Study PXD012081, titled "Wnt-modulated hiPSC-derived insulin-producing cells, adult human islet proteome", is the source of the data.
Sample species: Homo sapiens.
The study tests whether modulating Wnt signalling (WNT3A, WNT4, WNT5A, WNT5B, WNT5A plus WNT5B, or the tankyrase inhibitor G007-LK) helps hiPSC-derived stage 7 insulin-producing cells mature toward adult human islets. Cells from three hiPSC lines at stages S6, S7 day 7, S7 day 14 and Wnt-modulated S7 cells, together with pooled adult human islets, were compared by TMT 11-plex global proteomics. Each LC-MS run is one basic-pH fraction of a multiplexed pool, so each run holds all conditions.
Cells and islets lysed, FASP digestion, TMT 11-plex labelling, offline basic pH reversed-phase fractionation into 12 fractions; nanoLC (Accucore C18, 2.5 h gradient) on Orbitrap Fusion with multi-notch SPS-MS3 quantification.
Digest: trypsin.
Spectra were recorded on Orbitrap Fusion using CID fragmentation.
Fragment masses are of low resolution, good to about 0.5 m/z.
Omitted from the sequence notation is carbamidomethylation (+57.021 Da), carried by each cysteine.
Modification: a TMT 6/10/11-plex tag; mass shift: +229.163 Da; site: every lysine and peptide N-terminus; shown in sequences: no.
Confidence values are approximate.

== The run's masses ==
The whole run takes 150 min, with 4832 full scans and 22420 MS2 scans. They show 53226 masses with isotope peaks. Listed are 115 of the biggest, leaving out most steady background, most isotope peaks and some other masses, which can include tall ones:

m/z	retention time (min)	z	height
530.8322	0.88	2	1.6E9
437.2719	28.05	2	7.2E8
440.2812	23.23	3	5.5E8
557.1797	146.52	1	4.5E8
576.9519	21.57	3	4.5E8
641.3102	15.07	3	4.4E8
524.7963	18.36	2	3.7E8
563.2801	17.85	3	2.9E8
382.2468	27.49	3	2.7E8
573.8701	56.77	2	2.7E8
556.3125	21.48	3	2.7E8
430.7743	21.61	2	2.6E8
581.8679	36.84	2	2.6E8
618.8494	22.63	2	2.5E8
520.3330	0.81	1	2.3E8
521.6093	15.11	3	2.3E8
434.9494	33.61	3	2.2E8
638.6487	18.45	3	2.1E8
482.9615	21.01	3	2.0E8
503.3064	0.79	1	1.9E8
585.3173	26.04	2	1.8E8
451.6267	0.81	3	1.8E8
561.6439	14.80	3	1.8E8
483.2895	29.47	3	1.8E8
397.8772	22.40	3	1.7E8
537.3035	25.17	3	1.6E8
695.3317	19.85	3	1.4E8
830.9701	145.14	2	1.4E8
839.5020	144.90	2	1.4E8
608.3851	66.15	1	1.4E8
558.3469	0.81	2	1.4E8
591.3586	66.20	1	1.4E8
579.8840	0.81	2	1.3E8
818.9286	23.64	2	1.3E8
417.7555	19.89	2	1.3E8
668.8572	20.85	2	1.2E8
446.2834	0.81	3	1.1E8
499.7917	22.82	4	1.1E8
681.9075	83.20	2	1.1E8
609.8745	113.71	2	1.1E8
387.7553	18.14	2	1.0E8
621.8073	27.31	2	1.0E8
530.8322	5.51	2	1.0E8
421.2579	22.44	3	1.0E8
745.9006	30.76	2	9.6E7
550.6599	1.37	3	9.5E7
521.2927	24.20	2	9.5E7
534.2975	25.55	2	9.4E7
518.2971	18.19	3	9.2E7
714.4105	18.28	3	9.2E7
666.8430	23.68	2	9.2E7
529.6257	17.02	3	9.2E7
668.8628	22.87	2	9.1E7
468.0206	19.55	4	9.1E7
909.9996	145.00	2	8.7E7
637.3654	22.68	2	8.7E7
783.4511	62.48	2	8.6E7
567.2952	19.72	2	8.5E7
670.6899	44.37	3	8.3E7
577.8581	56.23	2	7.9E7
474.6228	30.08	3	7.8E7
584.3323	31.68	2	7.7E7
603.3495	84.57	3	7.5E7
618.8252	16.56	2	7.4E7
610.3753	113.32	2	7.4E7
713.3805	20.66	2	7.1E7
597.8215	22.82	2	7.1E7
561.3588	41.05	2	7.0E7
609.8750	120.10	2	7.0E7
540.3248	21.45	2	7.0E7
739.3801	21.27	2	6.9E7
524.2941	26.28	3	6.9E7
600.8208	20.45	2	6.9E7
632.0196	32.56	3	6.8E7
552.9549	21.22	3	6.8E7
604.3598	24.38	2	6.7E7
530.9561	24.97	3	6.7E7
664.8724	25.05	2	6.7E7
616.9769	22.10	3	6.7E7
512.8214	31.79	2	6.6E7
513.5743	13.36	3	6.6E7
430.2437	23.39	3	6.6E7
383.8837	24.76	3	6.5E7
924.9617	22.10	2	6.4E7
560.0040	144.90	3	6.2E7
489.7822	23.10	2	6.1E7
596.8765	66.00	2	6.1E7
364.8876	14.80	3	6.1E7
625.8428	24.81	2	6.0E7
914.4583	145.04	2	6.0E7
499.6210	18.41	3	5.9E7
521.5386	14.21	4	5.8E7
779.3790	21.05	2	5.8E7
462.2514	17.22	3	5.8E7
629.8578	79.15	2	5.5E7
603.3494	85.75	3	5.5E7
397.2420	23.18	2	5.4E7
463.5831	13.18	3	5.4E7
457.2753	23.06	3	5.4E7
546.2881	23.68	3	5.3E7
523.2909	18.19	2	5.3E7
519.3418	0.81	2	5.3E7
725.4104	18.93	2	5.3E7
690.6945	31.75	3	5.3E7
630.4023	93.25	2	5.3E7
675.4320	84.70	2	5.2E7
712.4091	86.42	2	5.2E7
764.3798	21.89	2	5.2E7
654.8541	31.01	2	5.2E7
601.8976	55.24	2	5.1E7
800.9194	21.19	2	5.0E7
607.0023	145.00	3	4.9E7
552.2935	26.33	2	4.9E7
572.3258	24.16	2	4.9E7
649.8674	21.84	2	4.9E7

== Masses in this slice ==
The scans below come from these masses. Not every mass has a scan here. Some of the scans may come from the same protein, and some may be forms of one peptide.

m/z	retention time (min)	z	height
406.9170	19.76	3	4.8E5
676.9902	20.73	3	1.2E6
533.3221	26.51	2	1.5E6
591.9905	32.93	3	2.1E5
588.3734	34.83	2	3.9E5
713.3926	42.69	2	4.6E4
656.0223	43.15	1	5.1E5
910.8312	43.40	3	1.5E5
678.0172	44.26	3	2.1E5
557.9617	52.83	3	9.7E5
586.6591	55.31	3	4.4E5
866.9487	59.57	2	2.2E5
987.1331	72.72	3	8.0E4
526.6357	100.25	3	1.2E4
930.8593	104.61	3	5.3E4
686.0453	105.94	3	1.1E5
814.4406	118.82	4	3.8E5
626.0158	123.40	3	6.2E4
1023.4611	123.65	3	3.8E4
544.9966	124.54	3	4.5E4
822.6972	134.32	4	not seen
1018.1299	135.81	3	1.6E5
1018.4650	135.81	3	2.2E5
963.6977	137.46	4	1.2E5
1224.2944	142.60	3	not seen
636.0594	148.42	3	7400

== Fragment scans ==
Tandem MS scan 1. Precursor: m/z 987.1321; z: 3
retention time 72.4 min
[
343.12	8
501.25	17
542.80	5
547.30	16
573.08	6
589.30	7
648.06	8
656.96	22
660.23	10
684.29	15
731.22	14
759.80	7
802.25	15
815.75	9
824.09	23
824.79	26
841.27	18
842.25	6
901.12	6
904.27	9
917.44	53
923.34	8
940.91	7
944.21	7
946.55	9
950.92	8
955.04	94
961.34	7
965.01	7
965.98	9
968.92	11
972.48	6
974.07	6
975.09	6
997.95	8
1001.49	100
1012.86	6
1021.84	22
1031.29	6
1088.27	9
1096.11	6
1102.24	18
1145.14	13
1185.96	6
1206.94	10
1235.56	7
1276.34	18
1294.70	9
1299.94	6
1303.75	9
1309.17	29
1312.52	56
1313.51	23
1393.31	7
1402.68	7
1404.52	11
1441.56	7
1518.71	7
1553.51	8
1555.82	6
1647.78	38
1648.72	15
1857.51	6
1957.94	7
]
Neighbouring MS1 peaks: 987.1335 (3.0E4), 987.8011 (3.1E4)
What each peak is: 343.12 -> y3 +PAR; 547.30 -> y5 +GF; 684.29 -> y6 +H; 904.27 -> y8 +GY; 1001.49 -> y9 +P; 501.25 -> y9(2+); 1102.24 -> y10 +T; 1312.52 -> y12 +PL; 1441.56 -> y13 +E; 1555.82 -> y14 +N; 965.01 -> y18(2+); 1021.84 -> y20(2+) +GG; 1185.96 -> y24(2+); 589.30 -> b3 +TEE; 660.23 -> b4 +A; 731.22 -> b5 +A; 802.25 -> b6 +A; 917.44 -> b7 +D; 1031.29 -> b9 +GG; 1088.27 -> b10 +G; 1276.34 -> b12 +GM; 1404.52 -> b13 +Q; 1518.71 -> b14 +N; 759.80 -> b14(2+); 1647.78 -> b15 +E; 824.79 -> b15(2+); 1857.51 -> b17 +PL; 1206.94 -> b22(2+); 1235.56 -> b23(2+) +G; 1309.17 -> b24(2+) +F; 1393.31 -> b26(2+) +PA; 1294.70 -> y12-H2O; 1012.86 -> y20-H2O(2+); 1299.94 -> b24-H2O(2+); 815.75 -> b15-H2O(2+) or b15-NH3(2+); 1313.51 -> y12 isotope; 1648.72 -> b15 isotope
Best hit: TEEAAADGGGGMQNEPLTPGYHGFPAR 0.99
Source protein: Isoform 6 of RNA binding protein fox-1 homolog 2 (RBFOX2, O43251-6)

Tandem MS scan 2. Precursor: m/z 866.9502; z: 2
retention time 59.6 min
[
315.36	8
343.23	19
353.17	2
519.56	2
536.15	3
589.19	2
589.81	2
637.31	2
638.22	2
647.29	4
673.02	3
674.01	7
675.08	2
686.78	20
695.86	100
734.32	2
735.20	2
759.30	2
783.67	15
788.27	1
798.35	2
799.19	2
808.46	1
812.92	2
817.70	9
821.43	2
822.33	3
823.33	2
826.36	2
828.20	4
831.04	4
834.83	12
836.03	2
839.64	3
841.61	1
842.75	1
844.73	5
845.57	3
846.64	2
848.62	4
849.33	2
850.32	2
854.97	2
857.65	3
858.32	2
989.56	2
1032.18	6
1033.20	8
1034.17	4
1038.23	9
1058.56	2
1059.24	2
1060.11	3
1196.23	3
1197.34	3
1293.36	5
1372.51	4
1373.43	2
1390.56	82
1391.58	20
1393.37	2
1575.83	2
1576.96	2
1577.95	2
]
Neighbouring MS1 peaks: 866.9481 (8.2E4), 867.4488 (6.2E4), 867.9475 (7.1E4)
What each peak is: 536.15 -> y4; 828.20 -> y6 +YE; 1038.23 -> y8 +PI; 1293.36 -> y11 +PGT; 1390.56 -> y12 +P; 695.86 -> y12(2+); 343.23 -> b1 +I; 638.22 -> y11-H2O(2+); 1372.51 -> y12-H2O; 686.78 -> y12-H2O(2+); 315.36 -> a1; 1391.58 -> y12 isotope
Best hit: IPPGTPIYECNSR 0.98
Source protein: Histone-lysine N-methyltransferase SUV39H2 (SUV39H2, Q9H5I1)

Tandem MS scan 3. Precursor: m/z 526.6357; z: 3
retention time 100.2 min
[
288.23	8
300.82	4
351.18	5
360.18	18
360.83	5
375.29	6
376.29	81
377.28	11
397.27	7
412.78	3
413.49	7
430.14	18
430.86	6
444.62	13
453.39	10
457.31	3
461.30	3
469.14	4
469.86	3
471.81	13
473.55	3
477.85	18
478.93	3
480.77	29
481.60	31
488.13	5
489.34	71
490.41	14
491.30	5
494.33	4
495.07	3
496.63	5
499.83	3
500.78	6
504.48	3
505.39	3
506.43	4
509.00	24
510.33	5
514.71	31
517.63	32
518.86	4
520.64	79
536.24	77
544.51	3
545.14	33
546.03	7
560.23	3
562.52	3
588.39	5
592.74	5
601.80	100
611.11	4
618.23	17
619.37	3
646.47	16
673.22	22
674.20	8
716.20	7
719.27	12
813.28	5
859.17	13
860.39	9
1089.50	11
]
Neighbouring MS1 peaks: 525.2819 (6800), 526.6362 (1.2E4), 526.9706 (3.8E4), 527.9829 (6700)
What each peak is: 376.29 -> y1 +K; 489.34 -> y2 +I; 618.23 -> y3 +E; 719.27 -> y4 +T; 360.18 -> y4(2+); 453.39 -> y5(2+) +W; 560.23 -> b3 +SNE; 673.22 -> b4 +L; 859.17 -> b5 +W; 430.14 -> b5(2+); 480.77 -> b6(2+) +T; 1089.50 -> b7 +E; 545.14 -> b7(2+); 601.80 -> b8(2+) +I; 471.81 -> b6-H2O(2+); 536.24 -> b7-H2O(2+); 444.62 -> y5-NH3(2+) or y5-H2O(2+); 520.64 -> precursor-H2O(3+); 377.28 -> y1 isotope; 490.41 -> y2 isotope; 619.37 -> y3 isotope; 674.20 -> b4 isotope
Best hit: SNELWTEIK 0.99
Source protein: Exportin-2 (CSE1L, P55060)

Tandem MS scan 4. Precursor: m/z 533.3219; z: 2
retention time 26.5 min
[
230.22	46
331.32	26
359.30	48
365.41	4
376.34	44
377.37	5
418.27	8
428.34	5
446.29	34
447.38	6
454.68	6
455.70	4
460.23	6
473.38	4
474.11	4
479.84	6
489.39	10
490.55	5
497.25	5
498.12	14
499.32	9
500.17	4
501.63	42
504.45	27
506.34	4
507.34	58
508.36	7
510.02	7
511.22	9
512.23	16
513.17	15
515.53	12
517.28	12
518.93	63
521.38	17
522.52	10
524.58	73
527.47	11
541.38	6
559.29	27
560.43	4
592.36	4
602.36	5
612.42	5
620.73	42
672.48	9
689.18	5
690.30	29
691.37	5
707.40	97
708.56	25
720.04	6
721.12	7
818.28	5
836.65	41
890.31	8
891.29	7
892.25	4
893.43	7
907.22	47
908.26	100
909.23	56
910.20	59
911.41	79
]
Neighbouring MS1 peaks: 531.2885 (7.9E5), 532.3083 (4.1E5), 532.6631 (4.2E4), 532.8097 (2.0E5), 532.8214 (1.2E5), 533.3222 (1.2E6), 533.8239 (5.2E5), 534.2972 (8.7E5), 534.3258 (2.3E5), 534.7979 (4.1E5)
What each peak is: 359.30 -> y3 +ALR; 446.29 -> y4 +S; 707.40 -> b4; 428.34 -> y4-H2O; 672.48 -> y6-NH3; 690.30 -> b4-NH3; 592.36 -> a3; 524.58 -> precursor-H2O(2+); 447.38 -> y4 isotope; 691.37 -> b4-NH3 isotope; 708.56 -> b4 isotope
Best hit: FSRSALR 0.95
Source protein: Microtubule-associated protein 1B (MAP1B, P46821)

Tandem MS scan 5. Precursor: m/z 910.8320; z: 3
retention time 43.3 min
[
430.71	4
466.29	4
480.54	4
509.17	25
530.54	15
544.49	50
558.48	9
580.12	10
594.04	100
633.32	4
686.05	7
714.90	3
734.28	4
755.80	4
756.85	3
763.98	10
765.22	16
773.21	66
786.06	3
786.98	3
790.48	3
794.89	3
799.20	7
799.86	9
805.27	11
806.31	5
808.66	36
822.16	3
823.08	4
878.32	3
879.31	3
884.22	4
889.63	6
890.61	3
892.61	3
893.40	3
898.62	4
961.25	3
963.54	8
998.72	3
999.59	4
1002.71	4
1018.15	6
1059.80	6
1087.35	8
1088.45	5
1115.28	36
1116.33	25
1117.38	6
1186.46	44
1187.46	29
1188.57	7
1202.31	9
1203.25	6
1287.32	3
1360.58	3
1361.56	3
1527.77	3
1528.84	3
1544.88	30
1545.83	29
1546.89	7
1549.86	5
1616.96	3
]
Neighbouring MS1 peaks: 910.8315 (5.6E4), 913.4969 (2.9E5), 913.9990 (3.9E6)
What each peak is: 734.28 -> y8; 805.27 -> y9 +A; 961.25 -> y11 +GV; 1018.15 -> y12 +G; 1115.28 -> y13 +P; 558.48 -> y13(2+); 1202.31 -> y14 +S; 1360.58 -> y16 +GT; 822.16 -> y19(2+) +VPS; 773.21 -> b3 +EKG; 430.71 -> b4(2+) +S; 1087.35 -> b7 +VGA; 544.49 -> b7(2+); 594.04 -> b8(2+) +V; 765.22 -> b12(2+); 808.66 -> b13(2+) +S; 963.54 -> b17(2+); 763.98 -> y18-H2O(2+) or y18-NH3(2+); 799.86 -> b13-NH3(2+) or b13-H2O(2+); 1186.46 -> b8 or y25(2+); 806.31 -> y9 isotope; 1088.45 -> b7 isotope; 1116.33 -> y13 isotope; 1203.25 -> y14 isotope; 1361.56 -> y16 isotope
Best hit: EKGSVGAVPSGTSPGGVATTAAAGSR 0.99
Source protein: NF-X1-type zinc finger protein NFXL1 (NFXL1, Q6ZNB6)

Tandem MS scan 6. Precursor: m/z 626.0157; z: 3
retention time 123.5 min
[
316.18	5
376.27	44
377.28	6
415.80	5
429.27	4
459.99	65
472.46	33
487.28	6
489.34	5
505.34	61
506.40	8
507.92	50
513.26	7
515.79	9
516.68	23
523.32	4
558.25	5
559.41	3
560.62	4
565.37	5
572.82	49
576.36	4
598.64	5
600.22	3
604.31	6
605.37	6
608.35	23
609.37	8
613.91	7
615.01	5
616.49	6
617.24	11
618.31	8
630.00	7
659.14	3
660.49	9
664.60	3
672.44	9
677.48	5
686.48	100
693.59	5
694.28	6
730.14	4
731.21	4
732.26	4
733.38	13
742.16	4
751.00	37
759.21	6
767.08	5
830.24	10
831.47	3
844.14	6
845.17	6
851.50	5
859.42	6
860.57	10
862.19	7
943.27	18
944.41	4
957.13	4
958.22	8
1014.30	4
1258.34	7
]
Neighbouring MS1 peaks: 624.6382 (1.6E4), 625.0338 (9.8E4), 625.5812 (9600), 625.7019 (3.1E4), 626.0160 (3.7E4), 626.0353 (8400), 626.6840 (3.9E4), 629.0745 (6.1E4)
What each peak is: 376.27 -> y1 +K; 505.34 -> y2 +E; 733.38 -> y4 +DI; 862.19 -> y5 +E; 659.14 -> y10(2+); 759.21 -> b5; 830.24 -> b6 +A; 943.27 -> b7 +L; 472.46 -> b7(2+); 1014.30 -> b8 +A; 507.92 -> b8(2+); 1258.34 -> b10 +ED; 686.48 -> b11(2+) +I; 751.00 -> b12(2+) +E; 600.22 -> y3-H2O; 377.28 -> y1 isotope; 506.40 -> y2 isotope; 944.41 -> b7 isotope
Best hit: SLEAEALAEDIEK 0.99
Source protein: SLIT-ROBO Rho GTPase-activating protein 3 (SRGAP3, O43295)

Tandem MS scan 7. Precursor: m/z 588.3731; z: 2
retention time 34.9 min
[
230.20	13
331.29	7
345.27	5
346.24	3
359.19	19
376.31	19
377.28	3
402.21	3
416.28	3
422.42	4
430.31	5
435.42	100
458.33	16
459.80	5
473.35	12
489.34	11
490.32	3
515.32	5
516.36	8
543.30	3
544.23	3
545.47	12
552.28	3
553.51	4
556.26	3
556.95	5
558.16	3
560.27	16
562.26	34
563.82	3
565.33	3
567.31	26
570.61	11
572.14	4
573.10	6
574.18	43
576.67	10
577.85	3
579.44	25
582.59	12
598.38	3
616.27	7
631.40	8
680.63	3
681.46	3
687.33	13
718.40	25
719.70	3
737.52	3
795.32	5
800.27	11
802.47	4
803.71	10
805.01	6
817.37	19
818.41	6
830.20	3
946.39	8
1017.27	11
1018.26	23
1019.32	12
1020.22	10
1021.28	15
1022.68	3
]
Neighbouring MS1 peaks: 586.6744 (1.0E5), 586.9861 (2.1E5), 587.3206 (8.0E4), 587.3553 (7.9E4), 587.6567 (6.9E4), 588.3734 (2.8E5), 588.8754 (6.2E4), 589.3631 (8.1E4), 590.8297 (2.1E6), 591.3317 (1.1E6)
What each peak is: 376.31 -> y1 +K; 489.34 -> y2 +L; 560.27 -> y3 +A; 631.40 -> y4 +A; 718.40 -> y5 +S; 817.37 -> y6 +V; 359.19 -> b1 +E; 458.33 -> b2 +V; 545.47 -> b3 +S; 616.27 -> b4 +A; 687.33 -> b5 +A; 800.27 -> b6 +L; 543.30 -> y3-NH3; 598.38 -> b4-H2O; 331.29 -> a1; 430.31 -> a2; 579.44 -> precursor-H2O(2+); 377.28 -> y1 isotope; 490.32 -> y2 isotope; 818.41 -> y6 isotope
Best hit: EVSAALK 0.99
Source protein: Glutamyl-tRNA(Gln) amidotransferase subunit A, mitochondrial (QRSL1, Q9H0R6)

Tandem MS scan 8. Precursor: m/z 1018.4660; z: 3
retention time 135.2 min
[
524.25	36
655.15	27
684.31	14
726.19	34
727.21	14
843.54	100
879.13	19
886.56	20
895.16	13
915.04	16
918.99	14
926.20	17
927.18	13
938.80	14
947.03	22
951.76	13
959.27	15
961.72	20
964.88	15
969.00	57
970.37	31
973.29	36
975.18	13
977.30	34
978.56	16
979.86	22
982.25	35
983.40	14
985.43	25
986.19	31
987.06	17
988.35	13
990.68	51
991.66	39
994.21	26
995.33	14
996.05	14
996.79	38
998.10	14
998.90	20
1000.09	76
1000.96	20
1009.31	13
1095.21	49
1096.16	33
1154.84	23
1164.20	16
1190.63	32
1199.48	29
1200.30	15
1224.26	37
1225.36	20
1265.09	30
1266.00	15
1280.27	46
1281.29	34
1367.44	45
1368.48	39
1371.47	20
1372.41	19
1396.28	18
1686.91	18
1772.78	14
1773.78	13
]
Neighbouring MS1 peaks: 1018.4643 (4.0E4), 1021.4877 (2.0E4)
What each peak is: 524.25 -> y4; 655.15 -> y5 +M; 726.19 -> y6 +A; 926.20 -> y8 +SL; 1280.27 -> y11 +PEQ; 1367.44 -> y12 +S; 684.31 -> y12(2+); 915.04 -> y16(2+); 979.86 -> y17(2+) +E; 895.16 -> b6; 982.25 -> b7 +S; 1095.21 -> b8 +I; 1224.26 -> b9 +E; 1371.47 -> b10 +F; 843.54 -> b13(2+) +GQE; 1772.78 -> b14 +S; 886.56 -> b14(2+); 1000.09 -> b16(2+) +PE; 1164.20 -> b19(2+) +QSL; 1199.48 -> b20(2+) +A; 1265.09 -> b21(2+) +M; 1396.28 -> b23(2+) +DF; 990.68 -> b16-H2O(2+); 1154.84 -> b19-H2O(2+); 1190.63 -> b20-H2O(2+); 727.21 -> y6 isotope; 983.40 -> b7 isotope; 1096.16 -> b8 isotope; 1225.36 -> b9 isotope; 1281.29 -> y11 isotope; 1372.41 -> b10 isotope; 1773.78 -> b14 isotope
Best hit: SEQSSM(ox)SIEFGQESPEQSLAMDFSR picked at isotope +1 0.99
Source protein: Microtubule-associated protein 1B (MAP1B, P46821)

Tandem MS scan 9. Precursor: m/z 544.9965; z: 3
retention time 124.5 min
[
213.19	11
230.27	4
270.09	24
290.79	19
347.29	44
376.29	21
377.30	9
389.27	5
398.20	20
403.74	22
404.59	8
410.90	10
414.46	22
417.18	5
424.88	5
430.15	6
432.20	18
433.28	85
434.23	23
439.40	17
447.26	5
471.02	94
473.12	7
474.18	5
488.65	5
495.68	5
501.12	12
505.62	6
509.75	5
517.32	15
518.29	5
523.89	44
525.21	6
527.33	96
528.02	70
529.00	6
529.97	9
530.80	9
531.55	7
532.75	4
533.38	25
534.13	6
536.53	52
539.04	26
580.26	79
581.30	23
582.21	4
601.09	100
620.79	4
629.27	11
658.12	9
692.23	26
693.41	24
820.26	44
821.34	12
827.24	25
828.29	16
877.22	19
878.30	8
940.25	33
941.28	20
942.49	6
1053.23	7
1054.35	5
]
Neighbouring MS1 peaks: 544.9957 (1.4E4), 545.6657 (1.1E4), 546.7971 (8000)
What each peak is: 376.29 -> y1 +K; 433.28 -> y2 +G; 580.26 -> y3 +M(ox); 290.79 -> y3(2+); 347.29 -> y4(2+) +L; 403.74 -> y5(2+) +L; 439.40 -> y6(2+) +A; 827.24 -> b6; 414.46 -> b6(2+); 471.02 -> b7(2+) +L; 527.33 -> b8(2+) +L; 601.09 -> b9(2+) +M(ox); 629.27 -> b10(2+) +G; 539.04 -> precursor-H2O(3+); 434.23 -> y2 isotope; 581.30 -> y3 isotope; 828.29 -> b6 isotope
Best hit: LLDQGALLM(ox)GK 0.99
Source protein: Glutamyl-tRNA(Gln) amidotransferase subunit A, mitochondrial (QRSL1, Q9H0R6)

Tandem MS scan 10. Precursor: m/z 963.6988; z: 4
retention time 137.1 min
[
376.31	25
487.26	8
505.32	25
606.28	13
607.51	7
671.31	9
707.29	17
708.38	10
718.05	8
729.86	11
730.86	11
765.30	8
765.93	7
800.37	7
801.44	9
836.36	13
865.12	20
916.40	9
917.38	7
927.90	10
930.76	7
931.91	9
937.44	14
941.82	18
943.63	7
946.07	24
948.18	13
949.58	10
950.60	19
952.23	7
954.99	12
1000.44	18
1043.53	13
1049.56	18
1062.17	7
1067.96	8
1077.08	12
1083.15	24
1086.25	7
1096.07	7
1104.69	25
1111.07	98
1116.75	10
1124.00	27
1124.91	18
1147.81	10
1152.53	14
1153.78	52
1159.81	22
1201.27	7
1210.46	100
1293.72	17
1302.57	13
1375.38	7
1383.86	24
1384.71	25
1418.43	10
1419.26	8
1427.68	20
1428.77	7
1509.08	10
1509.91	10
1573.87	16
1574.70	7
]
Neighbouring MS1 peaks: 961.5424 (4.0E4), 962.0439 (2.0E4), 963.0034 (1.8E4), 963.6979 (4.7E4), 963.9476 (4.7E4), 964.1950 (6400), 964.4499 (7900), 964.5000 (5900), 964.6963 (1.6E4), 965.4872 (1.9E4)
What each peak is: 376.31 -> y1 +K; 505.32 -> y2 +E; 606.28 -> y3 +T; 707.29 -> y4 +T; 836.36 -> y5 +E; 801.44 -> y20(3+); 1000.44 -> b7; 1067.96 -> b18(2+); 1124.00 -> b19(2+) +L; 1152.53 -> b20(2+) +G; 1210.46 -> b21(2+) +D; 1302.57 -> b23(2+) +PS; 1383.86 -> b24(2+) +Y; 1509.08 -> b26(2+) +SY; 487.26 -> y2-H2O; 708.38 -> y4 isotope
Best hit: LLDDISNGYDDSEDGGHTLGDPSYSYETTEK 0.90
Source protein: Microtubule-associated protein 1B (MAP1B, P46821)

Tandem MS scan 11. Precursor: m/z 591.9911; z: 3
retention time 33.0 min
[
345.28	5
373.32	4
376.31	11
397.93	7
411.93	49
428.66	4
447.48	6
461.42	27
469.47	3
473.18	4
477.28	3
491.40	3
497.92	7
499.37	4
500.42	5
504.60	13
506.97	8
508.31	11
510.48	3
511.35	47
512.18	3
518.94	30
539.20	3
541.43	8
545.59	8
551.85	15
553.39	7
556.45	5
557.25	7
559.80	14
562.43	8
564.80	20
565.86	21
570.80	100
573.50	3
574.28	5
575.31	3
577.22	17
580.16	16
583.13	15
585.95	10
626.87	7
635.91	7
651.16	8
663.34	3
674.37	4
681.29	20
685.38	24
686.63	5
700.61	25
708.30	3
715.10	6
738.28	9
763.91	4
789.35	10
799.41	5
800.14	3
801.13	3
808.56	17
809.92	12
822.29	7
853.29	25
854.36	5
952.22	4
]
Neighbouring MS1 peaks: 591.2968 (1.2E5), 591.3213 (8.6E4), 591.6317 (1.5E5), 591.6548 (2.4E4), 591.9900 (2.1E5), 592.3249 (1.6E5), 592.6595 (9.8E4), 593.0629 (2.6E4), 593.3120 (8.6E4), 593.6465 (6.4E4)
What each peak is: 376.31 -> y1 +K; 651.16 -> y3 +M(ox)Q; 738.28 -> y4 +S; 853.29 -> y5 +D; 545.59 -> y7(2+) +HV; 345.28 -> b1 +D; 557.25 -> b3 +VL; 685.38 -> b4 +Q; 822.29 -> b5 +H; 411.93 -> b5(2+); 461.42 -> b6(2+) +V; 518.94 -> b7(2+) +D; 562.43 -> b8(2+) +S; 635.91 -> b9(2+) +M(ox); 585.95 -> precursor-H2O(3+); 854.36 -> y5 isotope
Best hit: DVLQHVDSM(ox)QK 0.99
Source protein: Monoglyceride lipase (MGLL, Q99685)

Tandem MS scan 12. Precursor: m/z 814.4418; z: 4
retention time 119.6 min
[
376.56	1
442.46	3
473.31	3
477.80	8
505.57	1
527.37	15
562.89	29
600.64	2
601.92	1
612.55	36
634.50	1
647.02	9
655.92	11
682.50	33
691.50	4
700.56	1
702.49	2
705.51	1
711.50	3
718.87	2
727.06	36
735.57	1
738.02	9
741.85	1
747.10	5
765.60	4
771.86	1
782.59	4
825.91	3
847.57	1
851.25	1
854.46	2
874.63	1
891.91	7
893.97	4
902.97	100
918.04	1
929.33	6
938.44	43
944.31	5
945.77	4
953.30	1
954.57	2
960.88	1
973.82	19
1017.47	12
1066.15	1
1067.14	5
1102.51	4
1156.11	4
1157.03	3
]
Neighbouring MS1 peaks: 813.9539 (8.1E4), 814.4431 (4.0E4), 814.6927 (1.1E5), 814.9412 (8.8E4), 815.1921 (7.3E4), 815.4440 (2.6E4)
What each peak is: no assignments
Best hit: no peptide assigned

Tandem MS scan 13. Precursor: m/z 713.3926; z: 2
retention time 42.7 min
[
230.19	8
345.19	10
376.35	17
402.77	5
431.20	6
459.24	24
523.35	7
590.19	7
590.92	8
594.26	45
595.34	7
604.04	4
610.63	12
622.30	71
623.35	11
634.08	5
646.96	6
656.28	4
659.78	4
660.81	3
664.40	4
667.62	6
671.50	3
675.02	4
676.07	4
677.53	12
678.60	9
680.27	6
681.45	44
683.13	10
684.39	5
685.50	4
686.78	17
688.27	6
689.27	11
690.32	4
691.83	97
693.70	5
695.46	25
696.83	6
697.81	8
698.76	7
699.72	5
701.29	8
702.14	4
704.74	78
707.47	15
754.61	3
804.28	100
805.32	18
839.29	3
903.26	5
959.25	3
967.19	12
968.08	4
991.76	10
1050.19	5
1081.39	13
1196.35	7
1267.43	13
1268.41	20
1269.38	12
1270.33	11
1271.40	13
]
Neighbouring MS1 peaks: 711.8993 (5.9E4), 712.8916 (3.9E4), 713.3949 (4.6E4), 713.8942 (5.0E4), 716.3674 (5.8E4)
What each peak is: 376.35 -> y1 +K; 523.35 -> y2 +F; 610.63 -> y3 +S; 707.47 -> y4 +P; 804.28 -> y5 +P; 402.77 -> y5(2+); 1081.39 -> y7 +NY; 345.19 -> b1 +D; 459.24 -> b2 +N; 622.30 -> b3 +Y; 903.26 -> b6 +PPS; 689.27 -> y4-H2O; 701.29 -> b4-H2O; 431.20 -> a2; 594.26 -> a3; 704.74 -> precursor-H2O(2+); 623.35 -> b3 isotope; 702.14 -> b4-H2O isotope; 805.32 -> y5 isotope
Best hit: DNYPPSFK 0.99
Source protein: Plasma alpha-L-fucosidase (FUCA2, Q9BTY2)

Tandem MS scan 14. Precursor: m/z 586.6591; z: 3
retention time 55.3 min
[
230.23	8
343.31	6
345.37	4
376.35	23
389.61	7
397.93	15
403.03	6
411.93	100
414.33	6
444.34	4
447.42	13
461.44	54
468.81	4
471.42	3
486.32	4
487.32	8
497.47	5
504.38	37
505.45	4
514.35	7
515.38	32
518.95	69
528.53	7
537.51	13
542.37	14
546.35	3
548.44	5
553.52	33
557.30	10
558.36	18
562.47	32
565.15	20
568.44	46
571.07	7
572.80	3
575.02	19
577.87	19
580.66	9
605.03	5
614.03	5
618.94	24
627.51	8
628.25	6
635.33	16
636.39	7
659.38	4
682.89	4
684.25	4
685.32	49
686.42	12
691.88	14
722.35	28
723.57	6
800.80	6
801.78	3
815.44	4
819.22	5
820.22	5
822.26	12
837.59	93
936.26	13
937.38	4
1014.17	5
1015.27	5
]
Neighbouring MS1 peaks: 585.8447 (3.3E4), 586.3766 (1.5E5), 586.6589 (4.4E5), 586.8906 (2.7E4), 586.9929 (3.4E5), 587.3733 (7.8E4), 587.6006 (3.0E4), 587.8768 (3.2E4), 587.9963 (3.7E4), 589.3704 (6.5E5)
Against scan 11, this peptide measures about 16.00 Da lighter. Shared peaks include that scan's b3, b4, b5, b5(2+), b6(2+), b7(2+), b8(2+) and y1. Shifted by that mass, divided by the ion's charge: scan 11's y3 to 635.33, y4 to 722.35, y5 to 837.59, y7(2+) to 537.51.
What each peak is: 376.35 -> y1 +K; 504.38 -> y2 +Q; 635.33 -> y3 +M; 722.35 -> y4 +S; 837.59 -> y5 +D; 936.26 -> y6 +V; 468.81 -> y6(2+); 537.51 -> y7(2+) +H; 444.34 -> b2 +DV; 557.30 -> b3 +L; 685.32 -> b4 +Q; 822.26 -> b5 +H; 411.93 -> b5(2+); 461.44 -> b6(2+) +V; 518.95 -> b7(2+) +D; 562.47 -> b8(2+) +S; 691.88 -> b10(2+) +MQ; 486.32 -> y2-H2O; 487.32 -> y2-NH3; 553.52 -> b8-H2O(2+); 618.94 -> b9-H2O(2+); 580.66 -> precursor-H2O(3+); 505.45 -> y2 isotope; 636.39 -> y3 isotope; 686.42 -> b4 isotope; 937.38 -> y6 isotope
Best hit: DVLQHVDSMQK 0.99
Source protein: Monoglyceride lipase (MGLL, Q99685)

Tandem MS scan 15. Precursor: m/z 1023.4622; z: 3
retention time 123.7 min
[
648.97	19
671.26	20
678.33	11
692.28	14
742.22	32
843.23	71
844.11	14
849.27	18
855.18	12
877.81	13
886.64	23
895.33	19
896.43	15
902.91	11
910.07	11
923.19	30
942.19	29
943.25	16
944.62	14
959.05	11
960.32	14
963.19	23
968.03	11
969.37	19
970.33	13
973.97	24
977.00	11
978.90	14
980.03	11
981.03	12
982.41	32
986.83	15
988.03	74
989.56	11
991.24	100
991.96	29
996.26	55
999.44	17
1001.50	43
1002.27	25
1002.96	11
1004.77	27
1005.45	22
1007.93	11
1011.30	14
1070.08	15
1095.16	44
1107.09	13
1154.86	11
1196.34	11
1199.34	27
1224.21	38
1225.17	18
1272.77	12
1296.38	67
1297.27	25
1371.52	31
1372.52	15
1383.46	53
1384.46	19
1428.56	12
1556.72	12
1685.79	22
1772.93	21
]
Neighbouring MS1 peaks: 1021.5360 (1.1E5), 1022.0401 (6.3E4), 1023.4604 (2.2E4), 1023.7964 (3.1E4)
What each peak is: 671.26 -> y5; 742.22 -> y6 +A; 855.18 -> y7 +L; 942.19 -> y8 +S; 1199.34 -> y10 +EQ; 1296.38 -> y11 +P; 1383.46 -> y12 +S; 692.28 -> y12(2+); 849.27 -> y15(2+) +GQE; 923.19 -> y16(2+) +F; 895.33 -> b6; 982.41 -> b7 +S; 1095.16 -> b8 +I; 1224.21 -> b9 +E; 1371.52 -> b10 +F; 1428.56 -> b11 +G; 1556.72 -> b12 +Q; 1685.79 -> b13 +E; 843.23 -> b13(2+); 886.64 -> b14(2+) +S; 1272.77 -> b21(2+); 877.81 -> b14-H2O(2+); 1154.86 -> b19-H2O(2+); 943.25 -> y8 isotope; 1225.17 -> b9 isotope; 1297.27 -> y11 isotope; 1372.52 -> b10 isotope; 1384.46 -> y12 isotope
Best hit: SEQSSM(ox)SIEFGQESPEQSLAM(ox)DFSR 0.99
Source protein: Microtubule-associated protein 1B (MAP1B, P46821)

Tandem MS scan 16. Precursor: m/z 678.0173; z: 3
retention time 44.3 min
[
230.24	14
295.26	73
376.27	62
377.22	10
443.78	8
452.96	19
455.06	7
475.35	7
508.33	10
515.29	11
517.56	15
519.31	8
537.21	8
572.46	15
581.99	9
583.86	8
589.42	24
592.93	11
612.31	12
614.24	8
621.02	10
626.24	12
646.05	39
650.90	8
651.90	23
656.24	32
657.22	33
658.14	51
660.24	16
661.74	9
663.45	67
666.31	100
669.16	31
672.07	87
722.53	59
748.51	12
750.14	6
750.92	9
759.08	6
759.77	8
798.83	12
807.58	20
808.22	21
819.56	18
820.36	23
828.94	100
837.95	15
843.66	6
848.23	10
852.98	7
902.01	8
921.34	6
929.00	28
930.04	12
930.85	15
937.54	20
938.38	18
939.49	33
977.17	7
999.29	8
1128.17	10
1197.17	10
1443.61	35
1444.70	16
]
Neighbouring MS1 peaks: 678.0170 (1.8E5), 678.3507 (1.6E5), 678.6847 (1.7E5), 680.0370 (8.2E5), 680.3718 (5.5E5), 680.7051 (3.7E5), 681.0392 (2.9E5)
What each peak is: 376.27 -> y1 +K; 589.42 -> y3 +GR; 295.26 -> y3(2+); 452.96 -> y6(2+) +TVD; 517.56 -> y7(2+) +E; 592.93 -> y8(2+) +E(na); 657.22 -> y9(2+) +E; 759.77 -> y11(2+) +GF; 515.29 -> b3 +VGE; 848.23 -> b6 +GFE; 999.29 -> b7 +E(na); 1443.61 -> b11; 722.53 -> b11(2+); 828.94 -> b13(2+) +GR; 508.33 -> y7-H2O(2+); 583.86 -> y8-H2O(2+); 843.66 -> y13-H2O(2+); 572.46 -> b4 or y3-NH3; 672.07 -> precursor-H2O(3+); 377.22 -> y1 isotope; 1444.70 -> b11 isotope
Best hit: VGEGFEEETVDGRK + a sodium ion in place of a proton (+21.982 Da) (site open) 0.90
Source protein: Cellular retinoic acid-binding protein 1 (CRABP1, P29762)

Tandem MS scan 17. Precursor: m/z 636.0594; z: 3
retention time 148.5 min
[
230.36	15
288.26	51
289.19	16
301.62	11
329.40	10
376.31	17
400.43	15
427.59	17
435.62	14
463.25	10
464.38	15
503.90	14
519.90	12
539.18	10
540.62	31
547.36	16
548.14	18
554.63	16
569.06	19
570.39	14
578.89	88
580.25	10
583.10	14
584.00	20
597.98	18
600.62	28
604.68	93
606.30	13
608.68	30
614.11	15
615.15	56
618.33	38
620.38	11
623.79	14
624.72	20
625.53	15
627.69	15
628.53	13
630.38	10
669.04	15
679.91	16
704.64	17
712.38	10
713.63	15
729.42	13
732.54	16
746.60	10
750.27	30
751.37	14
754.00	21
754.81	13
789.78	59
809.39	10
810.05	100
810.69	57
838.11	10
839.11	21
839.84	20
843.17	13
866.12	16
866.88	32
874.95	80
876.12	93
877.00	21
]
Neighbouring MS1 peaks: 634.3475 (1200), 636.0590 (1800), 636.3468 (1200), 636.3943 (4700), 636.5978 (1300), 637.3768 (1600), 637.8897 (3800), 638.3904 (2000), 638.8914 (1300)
What each peak is: 288.26 -> y2 +IR; 750.27 -> y6; 554.63 -> y7(2+) +K; 597.98 -> y8(2+) +S; 669.04 -> y10(2+) +AA; 704.64 -> y11(2+) +A; 754.00 -> y12(2+) +V; 789.78 -> y13(2+) +A; 570.39 -> b4; 712.38 -> b6 +AA; 578.89 -> b8(2+) +SK; 627.69 -> b9(2+) +P; 810.05 -> b12(2+) +HVE; 540.62 -> b12(3+); 866.88 -> b13(2+) +I; 400.43 -> b7(2+) or b2; 630.38 -> precursor-H2O(3+); 751.37 -> y6 isotope
Best hit: VAVAAASKPHVEIR 0.99
Source protein: Cellular retinoic acid-binding protein 1 (CRABP1, P29762)

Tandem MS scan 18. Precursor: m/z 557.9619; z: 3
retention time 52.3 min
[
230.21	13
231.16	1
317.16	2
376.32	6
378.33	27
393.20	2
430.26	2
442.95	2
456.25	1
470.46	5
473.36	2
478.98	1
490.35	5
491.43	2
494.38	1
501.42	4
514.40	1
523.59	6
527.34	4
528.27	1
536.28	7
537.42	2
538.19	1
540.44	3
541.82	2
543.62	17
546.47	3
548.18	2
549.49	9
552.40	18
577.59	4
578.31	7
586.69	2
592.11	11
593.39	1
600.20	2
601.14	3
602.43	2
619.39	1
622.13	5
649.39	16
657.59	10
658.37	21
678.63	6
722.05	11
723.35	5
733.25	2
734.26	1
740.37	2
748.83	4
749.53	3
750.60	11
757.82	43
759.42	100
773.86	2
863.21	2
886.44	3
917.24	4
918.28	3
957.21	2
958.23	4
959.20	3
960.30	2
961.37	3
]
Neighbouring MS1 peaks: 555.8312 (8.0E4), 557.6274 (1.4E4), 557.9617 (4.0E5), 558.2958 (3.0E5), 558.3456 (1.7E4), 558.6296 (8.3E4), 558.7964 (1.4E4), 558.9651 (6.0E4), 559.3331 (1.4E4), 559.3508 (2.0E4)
What each peak is: 376.32 -> y1 +K; 490.35 -> y2 +N; 678.63 -> y9(2+); 430.26 -> b2 +SL; 501.42 -> b3 +A; 470.46 -> b6(2+) +TWE(na); 592.11 -> b8(2+) +NE; 552.40 -> precursor-H2O(3+); 491.43 -> y2 isotope
Best hit: SLATWENENK with a sodium ion in place of a proton (+21.982 Da); the site is not settled 0.40
Source protein: Cellular retinoic acid-binding protein 1 (CRABP1, P29762), if the peptide is right

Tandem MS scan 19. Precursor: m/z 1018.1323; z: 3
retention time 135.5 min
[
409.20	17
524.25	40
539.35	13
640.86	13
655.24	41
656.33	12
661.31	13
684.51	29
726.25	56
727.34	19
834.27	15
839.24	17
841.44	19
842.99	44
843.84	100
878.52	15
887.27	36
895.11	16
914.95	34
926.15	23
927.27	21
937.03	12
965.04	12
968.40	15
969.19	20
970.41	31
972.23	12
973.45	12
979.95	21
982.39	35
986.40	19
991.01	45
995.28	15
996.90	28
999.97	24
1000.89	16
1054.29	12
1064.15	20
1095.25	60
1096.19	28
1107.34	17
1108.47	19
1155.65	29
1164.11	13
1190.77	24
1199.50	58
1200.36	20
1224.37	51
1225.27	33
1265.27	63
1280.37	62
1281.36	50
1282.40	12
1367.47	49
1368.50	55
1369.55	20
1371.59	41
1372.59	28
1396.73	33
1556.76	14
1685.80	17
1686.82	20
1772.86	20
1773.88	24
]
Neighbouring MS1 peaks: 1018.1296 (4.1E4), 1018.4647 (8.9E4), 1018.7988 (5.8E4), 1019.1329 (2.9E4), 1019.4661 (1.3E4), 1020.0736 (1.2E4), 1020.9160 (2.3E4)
Compared with scan 15, the neutral mass is about 15.99 Da lighter. Shared peaks include that scan's b7, b8, b9, b10, b12 and b13. Shifted by that mass, divided by the ion's charge: scan 15's b21(2+) to 1265.27, y5 to 655.24, y6 to 726.25, y7 to 839.24, y11 to 1280.37.
What each peak is: 409.20 -> y3 +FSR; 524.25 -> y4 +D; 655.24 -> y5 +M; 726.25 -> y6 +A; 839.24 -> y7 +L; 1054.29 -> y9 +QS; 1280.37 -> y11 +PE; 640.86 -> y11(2+); 1367.47 -> y12 +S; 684.51 -> y12(2+); 841.44 -> y15(2+) +GQE; 914.95 -> y16(2+) +F; 1368.50 -> y24(2+); 661.31 -> b4; 982.39 -> b7 +SM(ox)S; 1095.25 -> b8 +I; 1224.37 -> b9 +E; 1371.59 -> b10 +F; 1556.76 -> b12 +GQ; 1685.80 -> b13 +E; 843.84 -> b13(2+); 1772.86 -> b14 +S; 887.27 -> b14(2+); 999.97 -> b16(2+) +PE; 1064.15 -> b17(2+) +Q; 1107.34 -> b18(2+) +S; 1164.11 -> b19(2+) +L; 1199.50 -> b20(2+) +A; 1265.27 -> b21(2+) +M; 834.27 -> b13-H2O(2+); 991.01 -> b16-H2O(2+); 1190.77 -> b20-H2O(2+); 656.33 -> y5 isotope; 727.34 -> y6 isotope; 1096.19 -> b8 isotope; 1225.27 -> b9 isotope; 1281.36 -> y11 isotope; 1372.59 -> b10 isotope; 1686.82 -> b13 isotope; 1773.88 -> b14 isotope
Best hit: SEQSSM(ox)SIEFGQESPEQSLAMDFSR 0.99
Source protein: Microtubule-associated protein 1B (MAP1B, P46821)

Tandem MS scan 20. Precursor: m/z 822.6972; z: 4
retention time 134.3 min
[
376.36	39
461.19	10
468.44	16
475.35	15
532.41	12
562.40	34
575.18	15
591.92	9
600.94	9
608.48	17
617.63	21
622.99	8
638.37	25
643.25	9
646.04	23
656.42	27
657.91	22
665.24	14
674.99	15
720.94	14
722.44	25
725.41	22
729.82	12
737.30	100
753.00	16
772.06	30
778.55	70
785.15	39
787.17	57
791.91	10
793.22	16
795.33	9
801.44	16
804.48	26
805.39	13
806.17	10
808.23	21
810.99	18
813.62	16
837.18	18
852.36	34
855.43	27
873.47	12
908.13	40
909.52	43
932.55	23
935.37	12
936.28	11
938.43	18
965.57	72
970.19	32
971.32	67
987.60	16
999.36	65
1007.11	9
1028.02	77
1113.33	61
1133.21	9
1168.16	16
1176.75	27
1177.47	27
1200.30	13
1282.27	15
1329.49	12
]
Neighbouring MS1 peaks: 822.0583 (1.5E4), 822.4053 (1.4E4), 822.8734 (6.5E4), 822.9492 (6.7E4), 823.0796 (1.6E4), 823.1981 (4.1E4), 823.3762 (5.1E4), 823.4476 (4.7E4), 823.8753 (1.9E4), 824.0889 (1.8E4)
What each peak is: 376.36 -> y1 +K; 475.35 -> y2 +V; 562.40 -> y3 +S; 725.41 -> y4 +Y; 468.44 -> y6(2+) +PL; 617.63 -> y9(2+) +PNS; 674.99 -> y10(2+) +D; 753.00 -> y11(2+) +R; 873.47 -> y13(2+) +LQ; 987.60 -> y15(2+) +EV; 643.25 -> b4; 772.06 -> b12(2+); 1028.02 -> b16(2+); 1177.47 -> b19(2+) +PNS; 1282.27 -> b21(2+) +PL; 855.43 -> b6-NH3; 1168.16 -> b19-H2O(2+)
Best hit: SNLVDNTNQVEVLQRDPNSPLYSVK 0.99
Source protein: ATP-dependent RNA helicase DDX19A (DDX19A, Q9NUU7) (or a close relative)

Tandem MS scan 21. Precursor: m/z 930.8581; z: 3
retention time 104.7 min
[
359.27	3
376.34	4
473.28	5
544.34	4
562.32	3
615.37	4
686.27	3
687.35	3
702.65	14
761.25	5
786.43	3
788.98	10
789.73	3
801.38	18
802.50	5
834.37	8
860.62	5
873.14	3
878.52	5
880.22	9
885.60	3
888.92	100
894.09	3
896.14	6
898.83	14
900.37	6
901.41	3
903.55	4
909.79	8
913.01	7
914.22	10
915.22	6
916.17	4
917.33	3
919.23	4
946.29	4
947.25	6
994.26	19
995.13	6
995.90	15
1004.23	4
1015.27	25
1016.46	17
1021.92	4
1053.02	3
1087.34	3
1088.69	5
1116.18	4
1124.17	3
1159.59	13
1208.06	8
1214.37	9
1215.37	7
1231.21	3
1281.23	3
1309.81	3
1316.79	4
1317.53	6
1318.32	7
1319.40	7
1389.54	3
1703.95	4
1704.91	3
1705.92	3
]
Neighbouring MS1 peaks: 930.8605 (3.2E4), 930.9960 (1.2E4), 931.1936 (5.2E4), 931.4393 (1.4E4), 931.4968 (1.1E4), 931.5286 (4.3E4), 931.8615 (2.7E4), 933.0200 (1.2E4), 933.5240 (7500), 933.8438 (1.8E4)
What each peak is: 1214.37 -> y9; 786.43 -> y10(2+) +K; 888.92 -> y12(2+) +GF; 995.90 -> y14(2+) +VN(deam); 1053.02 -> y15(2+) +D; 702.65 -> y15(3+); 1088.69 -> y16(2+) +A; 1124.17 -> y17(2+) +A; 1159.59 -> y18(2+) +A; 473.28 -> b3 +TAA; 544.34 -> b4 +A; 615.37 -> b5 +A; 686.27 -> b6 +A; 801.38 -> b7 +D; 1015.27 -> b9 +VN(deam); 788.98 -> b12(2+) +GFK; 894.09 -> b14(2+) +PL; 1087.34 -> b18(2+); 1208.06 -> b20(2+) +QL; 802.50 -> b7 isotope; 1016.46 -> b9 isotope; 1215.37 -> y9 isotope
Best hit: TAAAAADVN(deam)GFKPLSGNEQLK 0.98
Source protein: OTU domain-containing protein 4 (OTUD4, Q01804)

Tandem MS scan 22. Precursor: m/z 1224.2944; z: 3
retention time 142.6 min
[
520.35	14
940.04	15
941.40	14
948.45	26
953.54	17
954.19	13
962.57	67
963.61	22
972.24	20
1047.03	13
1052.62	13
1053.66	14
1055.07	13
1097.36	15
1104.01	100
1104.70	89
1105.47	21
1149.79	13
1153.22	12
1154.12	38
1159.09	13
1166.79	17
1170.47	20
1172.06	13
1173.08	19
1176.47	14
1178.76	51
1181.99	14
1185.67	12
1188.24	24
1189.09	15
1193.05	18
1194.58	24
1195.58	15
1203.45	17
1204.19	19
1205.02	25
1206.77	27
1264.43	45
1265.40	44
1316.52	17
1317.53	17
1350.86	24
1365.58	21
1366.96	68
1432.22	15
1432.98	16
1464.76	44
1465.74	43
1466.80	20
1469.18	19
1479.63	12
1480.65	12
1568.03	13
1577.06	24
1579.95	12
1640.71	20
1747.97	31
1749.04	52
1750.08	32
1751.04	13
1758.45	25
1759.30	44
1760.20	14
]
What each peak is: 520.35 -> y3 +GSK; 1264.43 -> y10; 1365.58 -> y11 +T; 1464.76 -> y12 +V; 1579.95 -> y13 +D; 1747.97 -> y15 +PA; 1432.22 -> y22(2+); 972.24 -> b6; 1316.52 -> b9 +SQE; 1479.63 -> b10 +Y; 962.57 -> b12(2+) +SK; 1047.03 -> b14(2+) +PA; 1104.01 -> b15(2+) +D; 1204.19 -> b17(2+) +VT; 1170.47 -> b8-NH3; 1265.40 -> y10 isotope; 1317.53 -> b9 isotope; 1465.74 -> y12 isotope; 1480.65 -> b10 isotope
Best hit: YESSLYSQEYSKPADVTPLNGFSEGSK 0.90
Source protein: Microtubule-associated protein 1B (MAP1B, P46821)

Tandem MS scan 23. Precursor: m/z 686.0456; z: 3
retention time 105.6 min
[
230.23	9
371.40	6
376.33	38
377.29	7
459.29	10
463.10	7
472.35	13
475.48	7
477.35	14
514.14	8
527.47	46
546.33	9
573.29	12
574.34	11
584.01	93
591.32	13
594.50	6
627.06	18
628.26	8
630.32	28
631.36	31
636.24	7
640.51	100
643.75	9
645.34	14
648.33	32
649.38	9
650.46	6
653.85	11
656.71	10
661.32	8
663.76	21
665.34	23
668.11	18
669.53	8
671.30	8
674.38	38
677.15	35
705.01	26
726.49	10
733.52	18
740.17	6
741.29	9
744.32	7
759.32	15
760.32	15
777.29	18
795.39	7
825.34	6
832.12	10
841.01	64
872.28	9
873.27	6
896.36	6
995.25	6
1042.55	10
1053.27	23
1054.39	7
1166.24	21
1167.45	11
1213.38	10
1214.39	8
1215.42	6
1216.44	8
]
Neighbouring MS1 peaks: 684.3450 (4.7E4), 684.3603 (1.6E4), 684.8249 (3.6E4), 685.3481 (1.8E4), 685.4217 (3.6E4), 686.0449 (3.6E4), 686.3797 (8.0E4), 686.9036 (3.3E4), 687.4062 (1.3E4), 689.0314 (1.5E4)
What each peak is: 376.33 -> y1 +K; 477.35 -> y2 +T; 591.32 -> y3 +N; 648.33 -> y4 +G; 777.29 -> y5 +E; 744.32 -> y11(2+); 472.35 -> b2 +LE; 795.39 -> b5 +PPE; 527.47 -> b7(2+) +EE; 584.01 -> b8(2+) +I; 640.51 -> b9(2+) +I; 705.01 -> b10(2+) +E; 733.52 -> b11(2+) +G; 841.01 -> b13(2+) +NT; 459.29 -> y2-H2O; 573.29 -> y3-H2O; 630.32 -> y4-H2O; 759.32 -> y5-H2O; 832.12 -> b13-H2O(2+); 896.36 -> a6; 377.29 -> y1 isotope; 649.38 -> y4 isotope
Best hit: LEPPEEEIIEGNTK 0.99
Source protein: N-terminal EF-hand calcium-binding protein 1 (NECAB1, Q8N987)

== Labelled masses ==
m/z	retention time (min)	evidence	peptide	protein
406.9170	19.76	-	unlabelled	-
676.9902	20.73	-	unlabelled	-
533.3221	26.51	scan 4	FSRSALR	MAP1B
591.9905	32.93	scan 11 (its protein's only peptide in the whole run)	DVLQHVDSM(ox)QK	MGLL (rests on one peptide)
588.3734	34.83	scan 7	EVSAALK	QRSL1
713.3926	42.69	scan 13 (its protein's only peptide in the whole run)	DNYPPSFK	FUCA2 (rests on one peptide)
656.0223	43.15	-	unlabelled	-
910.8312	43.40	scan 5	EKGSVGAVPSGTSPGGVATTAAAGSR	NFXL1
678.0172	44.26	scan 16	VGEGFEEETVDGRK with a sodium ion in place of a proton (+21.982 Da) (unlocalised)	CRABP1
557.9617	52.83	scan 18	SLATWENENK with a sodium ion in place of a proton (+21.982 Da) (unlocalised) (only a guess)	CRABP1, if the peptide is right
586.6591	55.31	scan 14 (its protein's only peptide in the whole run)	DVLQHVDSMQK	MGLL (rests on one peptide)
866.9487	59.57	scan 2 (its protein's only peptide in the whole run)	IPPGTPIYECNSR	SUV39H2 (rests on one peptide)
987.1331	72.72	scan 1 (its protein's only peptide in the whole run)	TEEAAADGGGGMQNEPLTPGYHGFPAR	RBFOX2 (rests on one peptide)
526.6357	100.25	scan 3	SNELWTEIK	CSE1L
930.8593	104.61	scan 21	TAAAAADVN(deam)GFKPLSGNEQLK	OTUD4
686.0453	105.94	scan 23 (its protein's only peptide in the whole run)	LEPPEEEIIEGNTK	NECAB1 (rests on one peptide)
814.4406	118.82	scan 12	unlabelled	-
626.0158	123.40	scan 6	SLEAEALAEDIEK	SRGAP3
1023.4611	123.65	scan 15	SEQSSM(ox)SIEFGQESPEQSLAM(ox)DFSR	MAP1B
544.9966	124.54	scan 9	LLDQGALLM(ox)GK	QRSL1
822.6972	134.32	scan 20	SNLVDNTNQVEVLQRDPNSPLYSVK	DDX19A (or a close relative)
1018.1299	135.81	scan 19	SEQSSM(ox)SIEFGQESPEQSLAMDFSR	MAP1B
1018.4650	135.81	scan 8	SEQSSM(ox)SIEFGQESPEQSLAMDFSR picked at isotope +1	MAP1B
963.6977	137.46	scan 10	LLDDISNGYDDSEDGGHTLGDPSYSYETTEK	MAP1B
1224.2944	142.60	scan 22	YESSLYSQEYSKPADVTPLNGFSEGSK	MAP1B
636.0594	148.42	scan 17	VAVAAASKPHVEIR	CRABP1

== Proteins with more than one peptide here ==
- Scans 4, 8, 10, 15, 19 and 22: 4 peptides of Microtubule-associated protein 1B (MAP1B, P46821). These scans cover residues 1165-1191, 1218-1224, 1640-1664 and 1983-2013 of its 2468 residues.
- Scans 7 and 9: 2 peptides of Glutamyl-tRNA(Gln) amidotransferase subunit A, mitochondrial (QRSL1, Q9H0R6). These scans cover residues 8-14 and 108-118 of its 528 residues.
- Scans 16 and 17: 2 peptides of Cellular retinoic acid-binding protein 1 (CRABP1, P29762). These scans cover residues 32-45 and 68-81 of its 137 residues. Scan 18 may belong here too.